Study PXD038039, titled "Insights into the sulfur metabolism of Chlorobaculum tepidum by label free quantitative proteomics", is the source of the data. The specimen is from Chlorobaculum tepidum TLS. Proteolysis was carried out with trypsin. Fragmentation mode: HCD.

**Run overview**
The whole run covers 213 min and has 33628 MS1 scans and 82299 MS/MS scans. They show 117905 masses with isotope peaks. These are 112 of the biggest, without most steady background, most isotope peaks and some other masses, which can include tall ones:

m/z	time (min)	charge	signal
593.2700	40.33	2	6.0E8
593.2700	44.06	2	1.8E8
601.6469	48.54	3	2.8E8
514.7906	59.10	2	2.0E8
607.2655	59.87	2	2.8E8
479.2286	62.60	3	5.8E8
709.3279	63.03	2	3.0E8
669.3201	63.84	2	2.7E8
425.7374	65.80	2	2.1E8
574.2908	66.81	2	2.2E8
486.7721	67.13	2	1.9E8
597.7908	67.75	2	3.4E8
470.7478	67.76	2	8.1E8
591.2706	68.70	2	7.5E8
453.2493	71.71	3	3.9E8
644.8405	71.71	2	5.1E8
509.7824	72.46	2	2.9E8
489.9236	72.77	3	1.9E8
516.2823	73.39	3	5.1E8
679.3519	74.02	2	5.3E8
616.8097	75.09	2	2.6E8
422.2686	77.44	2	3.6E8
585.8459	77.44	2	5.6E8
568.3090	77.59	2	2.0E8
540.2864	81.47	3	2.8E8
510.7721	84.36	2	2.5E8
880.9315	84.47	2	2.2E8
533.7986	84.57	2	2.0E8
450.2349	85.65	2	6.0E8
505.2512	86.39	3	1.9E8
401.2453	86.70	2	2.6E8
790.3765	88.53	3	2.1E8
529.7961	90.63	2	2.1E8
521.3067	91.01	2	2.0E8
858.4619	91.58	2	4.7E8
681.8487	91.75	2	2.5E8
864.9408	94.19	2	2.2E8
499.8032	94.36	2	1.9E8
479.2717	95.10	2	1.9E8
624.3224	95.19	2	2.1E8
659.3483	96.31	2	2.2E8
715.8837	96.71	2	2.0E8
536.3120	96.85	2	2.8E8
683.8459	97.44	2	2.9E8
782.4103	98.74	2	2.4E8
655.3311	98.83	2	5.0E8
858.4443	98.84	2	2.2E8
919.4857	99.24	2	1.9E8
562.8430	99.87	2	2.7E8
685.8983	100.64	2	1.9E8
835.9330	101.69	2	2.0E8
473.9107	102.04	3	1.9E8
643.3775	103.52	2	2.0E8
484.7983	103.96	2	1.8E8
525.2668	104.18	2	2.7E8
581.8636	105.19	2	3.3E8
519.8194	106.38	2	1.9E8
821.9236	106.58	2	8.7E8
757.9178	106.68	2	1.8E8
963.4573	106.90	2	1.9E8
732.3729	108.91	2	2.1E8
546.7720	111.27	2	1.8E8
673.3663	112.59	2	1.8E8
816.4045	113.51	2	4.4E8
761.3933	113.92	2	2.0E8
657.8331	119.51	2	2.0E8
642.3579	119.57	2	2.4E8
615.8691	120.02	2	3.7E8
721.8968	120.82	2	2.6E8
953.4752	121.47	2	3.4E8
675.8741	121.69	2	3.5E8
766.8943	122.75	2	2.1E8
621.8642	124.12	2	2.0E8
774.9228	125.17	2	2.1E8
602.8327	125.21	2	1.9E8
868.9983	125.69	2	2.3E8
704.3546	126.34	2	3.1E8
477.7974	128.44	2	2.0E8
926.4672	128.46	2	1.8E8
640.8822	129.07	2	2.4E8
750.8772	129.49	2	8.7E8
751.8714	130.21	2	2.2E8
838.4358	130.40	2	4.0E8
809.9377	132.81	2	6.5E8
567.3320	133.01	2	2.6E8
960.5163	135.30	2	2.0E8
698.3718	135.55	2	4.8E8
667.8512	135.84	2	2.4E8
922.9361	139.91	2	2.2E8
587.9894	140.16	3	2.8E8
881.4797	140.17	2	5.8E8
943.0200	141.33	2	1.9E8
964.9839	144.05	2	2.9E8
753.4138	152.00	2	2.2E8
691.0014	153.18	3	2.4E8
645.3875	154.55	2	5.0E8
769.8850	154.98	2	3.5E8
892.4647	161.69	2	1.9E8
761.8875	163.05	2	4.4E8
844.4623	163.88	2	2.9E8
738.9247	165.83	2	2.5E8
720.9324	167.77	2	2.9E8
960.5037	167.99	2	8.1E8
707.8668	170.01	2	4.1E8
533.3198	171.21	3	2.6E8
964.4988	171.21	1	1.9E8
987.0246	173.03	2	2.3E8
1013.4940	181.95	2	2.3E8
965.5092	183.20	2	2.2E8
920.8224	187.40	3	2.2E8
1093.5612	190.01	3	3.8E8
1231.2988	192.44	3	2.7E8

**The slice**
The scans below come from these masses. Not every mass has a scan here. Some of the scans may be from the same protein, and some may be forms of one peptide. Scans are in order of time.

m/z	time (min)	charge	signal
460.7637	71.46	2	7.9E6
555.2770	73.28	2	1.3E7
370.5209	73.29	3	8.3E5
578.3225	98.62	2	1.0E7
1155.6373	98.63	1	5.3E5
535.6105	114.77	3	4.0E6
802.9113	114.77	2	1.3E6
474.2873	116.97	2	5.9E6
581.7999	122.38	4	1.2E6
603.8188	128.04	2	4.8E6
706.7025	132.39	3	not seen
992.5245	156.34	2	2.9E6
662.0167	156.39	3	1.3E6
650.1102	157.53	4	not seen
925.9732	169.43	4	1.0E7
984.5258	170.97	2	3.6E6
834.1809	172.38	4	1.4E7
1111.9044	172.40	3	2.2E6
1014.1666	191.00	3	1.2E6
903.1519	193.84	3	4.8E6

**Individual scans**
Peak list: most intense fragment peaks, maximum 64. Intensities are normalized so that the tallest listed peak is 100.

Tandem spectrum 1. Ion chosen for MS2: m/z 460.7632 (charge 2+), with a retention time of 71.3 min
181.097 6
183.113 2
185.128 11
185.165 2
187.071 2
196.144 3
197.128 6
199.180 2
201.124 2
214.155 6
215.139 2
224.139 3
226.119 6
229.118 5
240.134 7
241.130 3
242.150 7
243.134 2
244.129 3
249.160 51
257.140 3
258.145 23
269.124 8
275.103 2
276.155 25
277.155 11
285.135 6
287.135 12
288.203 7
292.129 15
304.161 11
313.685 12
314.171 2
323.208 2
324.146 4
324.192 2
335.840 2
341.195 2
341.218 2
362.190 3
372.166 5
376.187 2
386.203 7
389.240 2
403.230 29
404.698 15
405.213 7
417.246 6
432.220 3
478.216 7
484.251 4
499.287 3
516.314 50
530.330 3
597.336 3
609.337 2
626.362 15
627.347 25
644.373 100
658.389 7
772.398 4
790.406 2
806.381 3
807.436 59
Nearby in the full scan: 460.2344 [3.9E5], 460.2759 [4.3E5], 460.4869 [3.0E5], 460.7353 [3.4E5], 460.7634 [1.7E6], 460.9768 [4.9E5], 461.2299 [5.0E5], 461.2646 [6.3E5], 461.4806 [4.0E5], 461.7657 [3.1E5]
Identified fragments: 304.161 (y2), 403.230 (y3), 516.314 (y4), 644.373 (y5), 807.436 (y6), 277.155 (b2), 405.213 (b3), 287.135 (y2-17), 386.203 (y3-17), 499.287 (y4-17), 626.362 (y5-18), 627.347 (y5-17), 313.685 (y5-18^2), 790.406 (y6-17), 249.160 (a2), 201.124 (int. VE-28), 214.155 (int. QI-28), 229.118 (int. VE), 242.150 (int. QI), 292.129 (int. YQ), 341.218 (int. QIV)
Peptide call: IYQIVER
Posterior probability: 0.99
Other contenders: none
Protein: Uncharacterized protein (CT2147, Q8KAK9)

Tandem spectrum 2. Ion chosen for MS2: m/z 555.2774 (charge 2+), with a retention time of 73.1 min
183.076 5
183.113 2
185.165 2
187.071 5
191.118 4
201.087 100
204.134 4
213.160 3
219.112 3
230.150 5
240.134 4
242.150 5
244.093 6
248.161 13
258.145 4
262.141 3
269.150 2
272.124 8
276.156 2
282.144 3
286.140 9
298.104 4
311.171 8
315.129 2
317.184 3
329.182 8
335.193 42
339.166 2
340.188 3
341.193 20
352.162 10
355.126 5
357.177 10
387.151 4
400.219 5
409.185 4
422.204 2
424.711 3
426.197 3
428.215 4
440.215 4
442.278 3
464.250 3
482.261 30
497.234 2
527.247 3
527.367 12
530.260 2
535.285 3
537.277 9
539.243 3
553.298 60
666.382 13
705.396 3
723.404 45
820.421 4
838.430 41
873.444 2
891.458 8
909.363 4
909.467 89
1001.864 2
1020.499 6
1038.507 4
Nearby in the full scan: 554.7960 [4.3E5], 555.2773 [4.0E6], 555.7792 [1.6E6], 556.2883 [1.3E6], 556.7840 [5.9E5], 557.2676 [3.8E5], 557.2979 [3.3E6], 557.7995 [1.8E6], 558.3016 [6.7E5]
Identified fragments: 248.161 (y2), 335.193 (y3), 482.261 (y4), 553.298 (y5), 666.382 (y6), 723.404 (y7), 838.430 (y8), 909.467 (y9), 1038.507 (y10), 201.087 (b2), 272.124 (b3), 387.151 (b4), 230.150 (y2-18), 317.184 (y3-18), 464.250 (y4-18), 535.285 (y5-18), 705.396 (y7-18), 820.421 (y8-18), 891.458 (y9-18), 1020.499 (y10-18), 183.076 (b2-18), 539.243 (b6-18), 187.071 (int. AD), 191.118 (int. AF-28), 219.112 (int. AF), 242.150 (int. GIA), 244.093 (int. ADG), 286.140 (int. DGI), 357.177 (int. ADGI)
Peptide call: AEADGIAFSTK
Posterior probability: 0.99
Other contenders: none
Protein: Uncharacterized protein (CT2147, Q8KAK9)

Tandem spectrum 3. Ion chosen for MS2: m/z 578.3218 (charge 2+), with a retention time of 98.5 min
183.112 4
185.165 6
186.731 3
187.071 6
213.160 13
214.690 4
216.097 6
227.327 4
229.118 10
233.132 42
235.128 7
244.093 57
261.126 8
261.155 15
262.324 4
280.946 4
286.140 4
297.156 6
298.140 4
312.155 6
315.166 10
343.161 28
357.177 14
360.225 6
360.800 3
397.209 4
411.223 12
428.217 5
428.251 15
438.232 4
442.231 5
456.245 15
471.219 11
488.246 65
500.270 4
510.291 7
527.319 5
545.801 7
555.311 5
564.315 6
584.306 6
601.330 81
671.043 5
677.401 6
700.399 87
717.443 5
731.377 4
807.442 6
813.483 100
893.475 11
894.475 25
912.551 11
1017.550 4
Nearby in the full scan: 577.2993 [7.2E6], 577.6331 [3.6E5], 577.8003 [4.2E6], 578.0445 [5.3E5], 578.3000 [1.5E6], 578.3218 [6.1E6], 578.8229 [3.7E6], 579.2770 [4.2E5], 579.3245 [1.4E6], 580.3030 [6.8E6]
Identified fragments: 488.246 (y4), 601.330 (y5), 700.399 (y6), 813.483 (y7), 912.551 (y8), 244.093 (b3), 343.161 (b4), 456.245 (b5), 555.311 (b6), 471.219 (y4-17), 584.306 (y5-17), 438.232 (b5-18), 216.097 (a3), 315.166 (a4), 428.251 (a5), 527.319 (a6), 185.165 (int. VL-28), 187.071 (int. GE), 213.160 (int. VL), 229.118 (int. EV), 286.140 (int. GEV)
Peptide call: GGEVLVLPSER
Posterior probability: 0.99
Other contenders: none
Protein: Uncharacterized protein (CT2147, Q8KAK9)
Probable second peptide in the scan: M[Oxidation]ISELGFVNK (2+), giving 261.126 (b2), 261.155 (y2), 360.225 (y3), 564.315 (y5), 677.401 (y6), 893.475 (y8)

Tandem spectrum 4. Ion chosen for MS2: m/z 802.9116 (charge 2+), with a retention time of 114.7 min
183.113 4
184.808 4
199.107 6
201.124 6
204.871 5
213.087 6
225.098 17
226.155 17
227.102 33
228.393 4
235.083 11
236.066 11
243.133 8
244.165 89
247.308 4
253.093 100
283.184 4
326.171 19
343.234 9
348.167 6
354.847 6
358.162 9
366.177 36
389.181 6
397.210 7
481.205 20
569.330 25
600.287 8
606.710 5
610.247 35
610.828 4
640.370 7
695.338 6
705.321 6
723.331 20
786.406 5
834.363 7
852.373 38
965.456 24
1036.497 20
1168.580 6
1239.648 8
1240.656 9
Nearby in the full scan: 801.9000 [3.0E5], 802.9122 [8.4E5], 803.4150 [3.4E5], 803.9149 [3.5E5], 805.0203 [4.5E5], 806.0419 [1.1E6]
Identified fragments: 244.165 (y2), 343.234 (y3), 569.330 (y5), 640.370 (y6), 1239.648 (y11), 253.093 (b2), 366.177 (b3), 481.205 (b4), 610.247 (b5), 723.331 (b6), 852.373 (b7), 965.456 (b8), 1036.497 (b9), 226.155 (y2-18), 235.083 (b2-18), 348.167 (b3-18), 705.321 (b6-18), 834.363 (b7-18), 225.098 (a2), 695.338 (a6), 199.107 (int. PE-28), 227.102 (int. PE), 243.133 (int. EI), 326.171 (int. PEV), 358.162 (int. LDE), 397.210 (int. APEV), 1240.656 (y11 13C)
Peptide call: DHLDEIELAPEVPK
Posterior probability: 0.99
Other contenders: none
Protein: Uncharacterized protein (CT2147, Q8KAK9)

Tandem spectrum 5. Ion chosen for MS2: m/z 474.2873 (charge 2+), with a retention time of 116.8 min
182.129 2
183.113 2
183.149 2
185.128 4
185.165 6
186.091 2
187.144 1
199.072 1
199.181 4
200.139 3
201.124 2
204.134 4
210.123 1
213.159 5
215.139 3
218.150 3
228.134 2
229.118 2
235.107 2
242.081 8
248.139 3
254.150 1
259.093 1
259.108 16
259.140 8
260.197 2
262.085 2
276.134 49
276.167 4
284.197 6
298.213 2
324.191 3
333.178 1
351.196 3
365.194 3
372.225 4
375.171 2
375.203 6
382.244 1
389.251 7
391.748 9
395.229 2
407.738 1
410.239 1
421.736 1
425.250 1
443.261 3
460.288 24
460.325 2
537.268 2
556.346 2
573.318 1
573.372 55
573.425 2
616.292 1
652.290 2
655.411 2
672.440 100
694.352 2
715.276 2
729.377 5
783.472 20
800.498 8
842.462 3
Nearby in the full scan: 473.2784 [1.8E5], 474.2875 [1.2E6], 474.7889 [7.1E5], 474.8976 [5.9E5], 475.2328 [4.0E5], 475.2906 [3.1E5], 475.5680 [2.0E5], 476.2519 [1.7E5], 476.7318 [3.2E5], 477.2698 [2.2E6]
Identified fragments: 276.167 (y2), 389.251 (y3), 460.288 (y4), 573.372 (y5), 672.440 (y6), 800.498 (y7), 276.134 (b2), 375.203 (b3), 259.140 (y2-17), 372.225 (y3-17), 443.261 (y4-17), 556.346 (y5-17), 655.411 (y6-17), 783.472 (y7-17), 391.748 (y7-18^2), 259.108 (b2-17), 248.139 (a2), 185.128 (int. LA), 185.165 (int. VL-28), 187.144 (int. LT-28), 200.139 (int. QV-28), 213.159 (int. VL), 215.139 (int. LT), 228.134 (int. QV), 284.197 (int. VLA), 298.213 (int. LAL)
Peptide call: FQVLALTR
Posterior probability: 0.99
Other contenders: none
Protein: Uncharacterized protein (CT2147, Q8KAK9)

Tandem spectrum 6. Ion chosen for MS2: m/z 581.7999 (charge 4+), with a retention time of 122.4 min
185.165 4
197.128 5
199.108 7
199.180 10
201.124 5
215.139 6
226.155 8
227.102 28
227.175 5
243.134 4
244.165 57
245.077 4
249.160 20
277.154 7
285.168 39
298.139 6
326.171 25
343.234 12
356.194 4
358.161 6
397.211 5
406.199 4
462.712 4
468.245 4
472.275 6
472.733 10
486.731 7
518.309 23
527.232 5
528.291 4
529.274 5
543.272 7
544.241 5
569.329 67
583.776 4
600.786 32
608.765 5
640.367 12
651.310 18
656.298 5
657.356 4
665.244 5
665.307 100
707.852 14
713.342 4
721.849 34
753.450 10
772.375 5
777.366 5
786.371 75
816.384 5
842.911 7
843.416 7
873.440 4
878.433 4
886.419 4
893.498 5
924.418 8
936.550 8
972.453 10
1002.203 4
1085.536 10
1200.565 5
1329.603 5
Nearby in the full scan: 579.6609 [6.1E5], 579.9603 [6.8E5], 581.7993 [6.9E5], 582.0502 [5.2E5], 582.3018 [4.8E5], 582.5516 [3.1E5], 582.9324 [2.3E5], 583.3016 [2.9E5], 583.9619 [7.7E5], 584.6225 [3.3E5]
Relative to scan 4, this peptide measures about 719.36 Da heavier. The peaks in common include that scan's y2, y3, y5 and y6. Shifted by that mass: scan 4's b2 to 972.453 (b8 here), b3 to 1085.536 (b9 here), b4 to 1200.565 (b10 here), b5 to 1329.603 (b11 here).
Identified fragments: 244.165 (y2), 343.234 (y3), 472.275 (y4), 569.329 (y5), 285.168 (y5^2), 640.367 (y6), 753.450 (y7), 277.154 (b2), 406.199 (b3), 972.453 (b8), 486.731 (b8^2), 1085.536 (b9), 543.272 (b9^2), 1200.565 (b10), 600.786 (b10^2), 1329.603 (b11), 665.307 (b11^2), 721.849 (b12^2), 786.371 (b13^2), 842.911 (b14^2), 878.433 (b15^2), 226.155 (y2-18), 656.298 (b11-18^2), 713.342 (b12-17^2), 777.366 (b13-18^2), 249.160 (a2), 197.128 (int. VP), 199.108 (int. PE-28), 215.139 (int. EI-28), 227.102 (int. PE), 243.134 (int. EI), 245.077 (int. DE), 298.139 (int. APE), 326.171 (int. PEV), 358.161 (int. LDE), 397.211 (int. APEV), 843.416 (b14^2 13C)
Peptide call: LYEGTRDHLDEIELAPEVPK
Posterior probability: 0.99
Other contenders: none
Protein: Uncharacterized protein (CT2147, Q8KAK9)

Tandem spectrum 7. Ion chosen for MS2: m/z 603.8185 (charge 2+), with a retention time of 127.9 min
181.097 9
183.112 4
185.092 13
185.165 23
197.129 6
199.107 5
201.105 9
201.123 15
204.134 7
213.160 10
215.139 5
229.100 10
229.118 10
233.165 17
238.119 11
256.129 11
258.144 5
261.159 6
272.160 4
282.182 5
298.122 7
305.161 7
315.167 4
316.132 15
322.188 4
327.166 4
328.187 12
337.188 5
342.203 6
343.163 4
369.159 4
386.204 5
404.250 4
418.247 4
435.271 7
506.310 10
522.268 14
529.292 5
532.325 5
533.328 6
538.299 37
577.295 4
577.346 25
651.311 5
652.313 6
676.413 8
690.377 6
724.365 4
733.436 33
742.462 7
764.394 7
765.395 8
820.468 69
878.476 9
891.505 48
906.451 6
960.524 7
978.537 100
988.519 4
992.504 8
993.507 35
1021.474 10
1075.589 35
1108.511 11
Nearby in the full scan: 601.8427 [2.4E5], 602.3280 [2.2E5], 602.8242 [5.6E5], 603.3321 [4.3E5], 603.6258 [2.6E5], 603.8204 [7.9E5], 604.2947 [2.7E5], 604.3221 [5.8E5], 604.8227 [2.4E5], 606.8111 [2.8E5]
Identified fragments: 322.188 (y2), 435.271 (y3), 506.310 (y4), 577.346 (y5), 676.413 (y6), 733.436 (y7), 820.468 (y8), 891.505 (y9), 978.537 (y10), 1075.589 (y11), 538.299 (y11^2), 229.100 (b2), 316.132 (b3), 305.161 (y2-17), 418.247 (y3-17), 960.524 (y10-18), 529.292 (y11-18^2), 298.122 (b3-18), 369.159 (b4-18), 201.105 (a2), 185.092 (int. PS), 233.165 (int. IF-28), 238.119 (int. PSA-18), 256.129 (int. PSA), 261.159 (int. IF), 315.167 (int. ASGV), 343.163 (int. PSAS)
Peptide call: MPSASGVAAIFR
Posterior probability: 0.99
Other contenders: none
Protein: Uncharacterized protein (CT2147, Q8KAK9)
Probable second peptide in the scan: VIDLLEPYSR (2+), giving 213.160 (b2), 328.187 (b3), 522.268 (y4), 651.311 (y5), 764.394 (y6), 992.504 (y8)

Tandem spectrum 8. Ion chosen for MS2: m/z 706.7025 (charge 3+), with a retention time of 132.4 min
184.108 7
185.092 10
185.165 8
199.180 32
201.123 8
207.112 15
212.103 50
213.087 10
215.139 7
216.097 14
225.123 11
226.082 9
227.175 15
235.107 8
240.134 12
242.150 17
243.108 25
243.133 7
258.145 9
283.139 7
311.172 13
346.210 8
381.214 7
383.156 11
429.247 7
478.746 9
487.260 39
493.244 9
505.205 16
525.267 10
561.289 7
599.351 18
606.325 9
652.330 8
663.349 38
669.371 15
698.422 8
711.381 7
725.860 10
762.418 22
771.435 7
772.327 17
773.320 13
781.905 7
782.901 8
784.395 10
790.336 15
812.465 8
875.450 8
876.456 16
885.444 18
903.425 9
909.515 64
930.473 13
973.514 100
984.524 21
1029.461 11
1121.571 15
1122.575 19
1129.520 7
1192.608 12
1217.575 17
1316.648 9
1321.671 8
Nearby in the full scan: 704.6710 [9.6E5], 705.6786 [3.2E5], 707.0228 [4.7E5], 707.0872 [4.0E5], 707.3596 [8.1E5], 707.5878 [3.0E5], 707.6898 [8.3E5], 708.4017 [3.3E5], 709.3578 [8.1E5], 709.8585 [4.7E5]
Identified fragments: 669.371 (y5), 784.395 (y6), 885.444 (y7), 1121.571 (y9), 561.289 (y9^2), 1192.608 (y10), 781.905 (y13^2), 242.150 (b2), 652.330 (y11-17^2), 930.473 (y16-17^2), 225.123 (b2-17), 1122.575 (y9 13C)
Peptide call: LQQSVLEQAHVTDAFYIR
Posterior probability: 0.90
Other contenders: none
Protein: Uncharacterized protein (CT2147, Q8KAK9)

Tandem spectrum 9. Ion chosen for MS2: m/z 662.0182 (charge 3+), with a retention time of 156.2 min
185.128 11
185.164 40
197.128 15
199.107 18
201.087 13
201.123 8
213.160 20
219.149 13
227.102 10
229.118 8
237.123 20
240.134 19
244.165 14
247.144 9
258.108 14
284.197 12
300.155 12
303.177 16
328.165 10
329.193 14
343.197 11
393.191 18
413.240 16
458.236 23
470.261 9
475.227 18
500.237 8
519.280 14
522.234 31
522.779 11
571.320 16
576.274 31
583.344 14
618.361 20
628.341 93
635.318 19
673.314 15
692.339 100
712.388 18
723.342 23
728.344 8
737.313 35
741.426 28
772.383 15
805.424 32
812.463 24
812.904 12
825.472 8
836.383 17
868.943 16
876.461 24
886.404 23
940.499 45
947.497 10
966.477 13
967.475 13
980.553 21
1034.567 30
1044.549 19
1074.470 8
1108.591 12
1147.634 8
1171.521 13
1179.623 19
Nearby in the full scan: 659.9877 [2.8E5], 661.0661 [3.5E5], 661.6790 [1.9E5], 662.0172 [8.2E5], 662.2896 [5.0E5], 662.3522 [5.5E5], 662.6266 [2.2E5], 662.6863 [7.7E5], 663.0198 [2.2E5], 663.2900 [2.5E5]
Identified fragments: 393.191 (y3), 522.234 (y4), 635.318 (y5), 692.339 (y6), 805.424 (y7), 876.461 (y8), 947.497 (y9), 1044.549 (y10), 522.779 (y10^2), 213.160 (b2), 284.197 (b3), 413.240 (b4), 470.261 (b5), 583.344 (b6), 712.388 (b7), 825.472 (b8), 940.499 (b9), 1108.591 (b11), 1179.623 (b12), 329.193 (y3-64), 458.236 (y4-64), 571.320 (y5-64), 628.341 (y6-64), 741.426 (y7-64), 812.463 (y8-64), 980.553 (y10-64), 185.164 (a2), 240.134 (int. PAA), 258.108 (int. AEG), 300.155 (int. VAE)
Peptide call: LVAEGIEIDPAALGLEAM[Oxidation]R
Posterior probability: 0.99
Other contenders: none
Protein: Uncharacterized protein (CT2147, Q8KAK9)
Probable second peptide in the scan: KSALAFPFTAIVGQEEM[Oxidation]K (3+), giving 618.361 (b6), 737.313 (y6), 836.383 (y7), 1034.567 (b10)

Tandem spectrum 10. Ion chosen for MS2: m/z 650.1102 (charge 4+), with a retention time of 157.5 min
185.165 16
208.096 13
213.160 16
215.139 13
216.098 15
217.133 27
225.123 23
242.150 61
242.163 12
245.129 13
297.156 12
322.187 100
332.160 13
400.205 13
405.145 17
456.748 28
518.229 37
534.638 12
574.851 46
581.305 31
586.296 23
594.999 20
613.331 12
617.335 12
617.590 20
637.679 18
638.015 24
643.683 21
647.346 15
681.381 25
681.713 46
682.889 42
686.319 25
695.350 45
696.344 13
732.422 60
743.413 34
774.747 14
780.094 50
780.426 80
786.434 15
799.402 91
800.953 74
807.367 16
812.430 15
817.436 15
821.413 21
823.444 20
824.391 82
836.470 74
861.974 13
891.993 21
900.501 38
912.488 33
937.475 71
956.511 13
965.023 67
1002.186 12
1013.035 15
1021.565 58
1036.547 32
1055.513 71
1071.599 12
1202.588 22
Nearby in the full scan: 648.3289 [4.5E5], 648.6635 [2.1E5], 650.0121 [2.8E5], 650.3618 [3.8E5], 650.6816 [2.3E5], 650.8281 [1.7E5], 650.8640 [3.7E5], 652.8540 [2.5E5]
Relative to scan 8, this peptide measures about 479.33 Da heavier. The peaks in common include that scan's b2. Moved by the same mass, divided by the ion's charge: that scan's y9^2 to 800.953 (y13^2 here), y13^2 to 1021.565 (y17^2 here).
Identified fragments: 574.851 (y9^2), 682.889 (y11^2), 732.422 (y12^2), 800.953 (y13^2), 836.470 (y14^2), 900.501 (y15^2), 965.023 (y16^2), 643.683 (y16^3), 1021.565 (y17^2), 681.381 (y17^3), 743.413 (y19^3), 242.150 (b2), 617.335 (b11^2), 891.993 (y15-17^2), 956.511 (y16-17^2), 225.123 (b2-17), 780.426 (b7-18), 681.713 (y17^3 13C)
Peptide call: LQQSVLEQAHVTDAFYIRPLIR
Posterior probability: 0.90
Other contenders: none
Protein: Uncharacterized protein (CT2147, Q8KAK9)

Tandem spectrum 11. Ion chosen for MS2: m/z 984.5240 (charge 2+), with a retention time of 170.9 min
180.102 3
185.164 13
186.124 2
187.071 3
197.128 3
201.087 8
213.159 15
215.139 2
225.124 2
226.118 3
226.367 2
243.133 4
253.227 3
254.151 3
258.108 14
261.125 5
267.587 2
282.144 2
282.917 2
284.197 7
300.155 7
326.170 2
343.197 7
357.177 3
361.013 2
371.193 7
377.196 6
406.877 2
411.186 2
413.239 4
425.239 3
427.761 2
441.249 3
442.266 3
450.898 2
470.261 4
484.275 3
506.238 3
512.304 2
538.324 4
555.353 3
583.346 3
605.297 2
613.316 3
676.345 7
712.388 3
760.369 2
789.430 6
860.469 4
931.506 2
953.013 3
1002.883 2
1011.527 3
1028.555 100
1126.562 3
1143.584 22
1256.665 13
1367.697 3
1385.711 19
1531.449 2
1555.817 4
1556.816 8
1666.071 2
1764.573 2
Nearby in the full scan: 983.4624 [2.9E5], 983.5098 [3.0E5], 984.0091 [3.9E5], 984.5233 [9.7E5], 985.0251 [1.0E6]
Against scan 9, this peptide measures about 16.00 Da lighter. Shared peaks include scan 9's b2, b3, b4, b5, b6 and b7. Moved by the same mass: scan 9's y3 to 377.196, y4 to 506.238, y6 to 676.345, y7 to 789.430, y8 to 860.469.
Identified fragments: 377.196 (y3), 506.238 (y4), 676.345 (y6), 789.430 (y7), 860.469 (y8), 931.506 (y9), 1028.555 (y10), 1143.584 (y11), 1256.665 (y12), 1385.711 (y13), 1555.817 (y15), 213.159 (b2), 284.197 (b3), 413.239 (b4), 470.261 (b5), 583.346 (b6), 712.388 (b7), 1011.527 (y10-17), 1126.562 (y11-17), 1367.697 (y13-18), 185.164 (a2), 442.266 (a5), 555.353 (a6), 187.071 (int. EG), 201.087 (int. AE), 215.139 (int. IE-28), 225.124 (int. IE-18), 243.133 (int. IE), 258.108 (int. AEG), 282.144 (int. VAE-18), 300.155 (int. VAE), 326.170 (int. IDP), 357.177 (int. VAEG), 371.193 (int. AEGI), 1556.816 (y15 13C)
Peptide call: LVAEGIEIDPAALGLEAMR
Posterior probability: 0.99
Other contenders: none
Protein: Uncharacterized protein (CT2147, Q8KAK9)

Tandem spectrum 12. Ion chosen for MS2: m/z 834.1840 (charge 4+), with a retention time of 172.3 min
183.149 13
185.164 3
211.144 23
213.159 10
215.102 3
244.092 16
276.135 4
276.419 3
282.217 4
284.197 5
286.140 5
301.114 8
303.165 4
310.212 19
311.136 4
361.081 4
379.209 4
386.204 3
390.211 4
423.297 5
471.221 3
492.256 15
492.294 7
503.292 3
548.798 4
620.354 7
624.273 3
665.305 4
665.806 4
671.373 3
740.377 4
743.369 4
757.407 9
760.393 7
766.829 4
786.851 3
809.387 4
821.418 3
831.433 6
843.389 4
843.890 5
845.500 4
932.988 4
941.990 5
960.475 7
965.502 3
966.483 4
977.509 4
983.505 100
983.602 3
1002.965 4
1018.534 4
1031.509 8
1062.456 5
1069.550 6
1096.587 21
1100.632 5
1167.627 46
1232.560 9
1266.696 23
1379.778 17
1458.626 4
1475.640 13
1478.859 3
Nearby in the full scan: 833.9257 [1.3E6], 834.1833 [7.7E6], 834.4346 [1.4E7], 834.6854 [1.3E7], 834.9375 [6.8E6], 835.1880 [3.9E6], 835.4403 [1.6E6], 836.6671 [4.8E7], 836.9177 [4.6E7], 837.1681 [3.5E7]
Identified fragments: 492.294 (y4), 620.354 (y5), 757.407 (y6), 379.209 (y6^2), 983.505 (y8), 492.256 (y8^2), 1096.587 (y9), 548.798 (y9^2), 1167.627 (y10), 1266.696 (y11), 1379.778 (y12), 1478.859 (y13), 286.140 (b3), 471.221 (b5), 1475.640 (b14), 766.829 (b15^2), 740.377 (y6-17), 965.502 (y8-18), 966.483 (y8-17), 809.387 (b8-18), 1458.626 (b14-17), 183.149 (int. LP-28), 185.164 (int. LV-28), 211.144 (int. LP), 213.159 (int. LV), 215.102 (int. VD), 244.092 (int. DQ), 284.197 (int. LVA), 301.114 (int. DQG), 310.212 (int. PLV), 423.297 (int. LPLV)
Peptide call: AVDQGINEYHSSSSGLPLVLVALPEHQGLFR
Posterior probability: 0.90
Other contenders: none
Protein: Uncharacterized protein (CT2147, Q8KAK9)

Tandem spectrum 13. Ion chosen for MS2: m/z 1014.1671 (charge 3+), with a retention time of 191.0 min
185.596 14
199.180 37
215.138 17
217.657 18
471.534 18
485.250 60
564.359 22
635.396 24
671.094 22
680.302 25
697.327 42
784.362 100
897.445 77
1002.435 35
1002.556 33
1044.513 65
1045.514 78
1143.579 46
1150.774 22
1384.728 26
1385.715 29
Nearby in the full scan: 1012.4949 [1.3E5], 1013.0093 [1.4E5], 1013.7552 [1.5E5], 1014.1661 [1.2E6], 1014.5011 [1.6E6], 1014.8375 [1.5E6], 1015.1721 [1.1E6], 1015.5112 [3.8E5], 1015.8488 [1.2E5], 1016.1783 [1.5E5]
Identified fragments: 485.250 (y3), 697.327 (y5), 784.362 (y6), 897.445 (y7), 1044.513 (y8), 1143.579 (y9), 1384.728 (y12), 680.302 (y5-17), 199.180 (a2), 215.138 (int. TL), 1045.514 (y8 13C)
Peptide call: LLQDDASFWNHTLDGLAVFISPDYFR
Posterior probability: 0.90
Other contenders: none
Protein: Uncharacterized protein (CT2147, Q8KAK9)

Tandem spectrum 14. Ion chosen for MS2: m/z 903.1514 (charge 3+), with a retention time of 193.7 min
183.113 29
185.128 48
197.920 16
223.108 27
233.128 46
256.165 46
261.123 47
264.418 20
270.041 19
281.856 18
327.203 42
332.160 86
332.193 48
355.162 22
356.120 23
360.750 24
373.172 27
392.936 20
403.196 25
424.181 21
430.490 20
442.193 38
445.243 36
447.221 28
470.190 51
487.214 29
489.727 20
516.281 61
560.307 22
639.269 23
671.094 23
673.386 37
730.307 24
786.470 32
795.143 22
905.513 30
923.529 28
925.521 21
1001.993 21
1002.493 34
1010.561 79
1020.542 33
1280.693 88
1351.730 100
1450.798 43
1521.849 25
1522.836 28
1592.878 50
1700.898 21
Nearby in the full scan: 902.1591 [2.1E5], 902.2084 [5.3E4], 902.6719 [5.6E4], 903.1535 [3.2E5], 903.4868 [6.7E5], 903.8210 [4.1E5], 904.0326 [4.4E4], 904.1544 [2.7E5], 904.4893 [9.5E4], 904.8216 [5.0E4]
Identified fragments: 332.193 (y3), 447.221 (y4), 560.307 (y5), 673.386 (y6), 786.470 (y7), 923.529 (y8), 1010.561 (y9), 1280.693 (y12), 1351.730 (y13), 1450.798 (y14), 1521.849 (y15), 1592.878 (y16), 373.172 (b4), 487.214 (b5), 1002.493 (b10), 905.513 (y8-18), 355.162 (b4-18), 470.190 (b5-17), 730.307 (b7-17), 185.128 (int. AI), 233.128 (int. PY-28), 256.165 (int. AIA), 261.123 (int. PY), 327.203 (int. AIAA), 332.160 (int. PYA), 445.243 (int. PYAI), 516.281 (int. PYAIA)
Peptide call: LGSDNPYAIAIAAVAGNVSHLLLDGQK
Posterior probability: 0.99
Other contenders: none
Protein: Uncharacterized protein (CT2147, Q8KAK9)

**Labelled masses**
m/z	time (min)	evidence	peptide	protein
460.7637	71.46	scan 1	IYQIVER	Uncharacterized protein (Q8KAK9)
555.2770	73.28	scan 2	AEADGIAFSTK	Uncharacterized protein (Q8KAK9)
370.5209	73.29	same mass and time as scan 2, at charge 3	AEADGIAFSTK	Uncharacterized protein (Q8KAK9)
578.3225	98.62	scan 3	GGEVLVLPSER	Uncharacterized protein (Q8KAK9)
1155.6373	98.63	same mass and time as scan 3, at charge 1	GGEVLVLPSER	Uncharacterized protein (Q8KAK9)
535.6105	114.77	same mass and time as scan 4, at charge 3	DHLDEIELAPEVPK	Uncharacterized protein (Q8KAK9)
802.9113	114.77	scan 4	DHLDEIELAPEVPK	Uncharacterized protein (Q8KAK9)
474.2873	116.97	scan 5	FQVLALTR	Uncharacterized protein (Q8KAK9)
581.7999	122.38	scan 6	LYEGTRDHLDEIELAPEVPK	Uncharacterized protein (Q8KAK9)
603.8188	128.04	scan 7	MPSASGVAAIFR	Uncharacterized protein (Q8KAK9)
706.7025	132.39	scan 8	LQQSVLEQAHVTDAFYIR	Uncharacterized protein (Q8KAK9)
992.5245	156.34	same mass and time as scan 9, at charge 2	LVAEGIEIDPAALGLEAM[Oxidation]R	Uncharacterized protein (Q8KAK9)
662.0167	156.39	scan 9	LVAEGIEIDPAALGLEAM[Oxidation]R	Uncharacterized protein (Q8KAK9)
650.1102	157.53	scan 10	LQQSVLEQAHVTDAFYIRPLIR	Uncharacterized protein (Q8KAK9)
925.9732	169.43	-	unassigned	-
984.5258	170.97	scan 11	LVAEGIEIDPAALGLEAMR	Uncharacterized protein (Q8KAK9)
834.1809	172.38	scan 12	AVDQGINEYHSSSSGLPLVLVALPEHQGLFR	Uncharacterized protein (Q8KAK9)
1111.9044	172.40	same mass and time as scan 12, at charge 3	AVDQGINEYHSSSSGLPLVLVALPEHQGLFR	Uncharacterized protein (Q8KAK9)
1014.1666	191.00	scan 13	LLQDDASFWNHTLDGLAVFISPDYFR	Uncharacterized protein (Q8KAK9)
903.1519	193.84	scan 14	LGSDNPYAIAIAAVAGNVSHLLLDGQK	Uncharacterized protein (Q8KAK9)

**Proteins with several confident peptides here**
- Scans 1, 2, 3, 4, 5, 6, 7, 8, 9, 10, 11, 12, 13 and 14: 13 peptides of Uncharacterized protein (CT2147, Q8KAK9). These scans cover residues 48-58, 70-95, 99-135, 140-159, 207-237, 245-263, 293-319 and 357-379 of its 381 residues.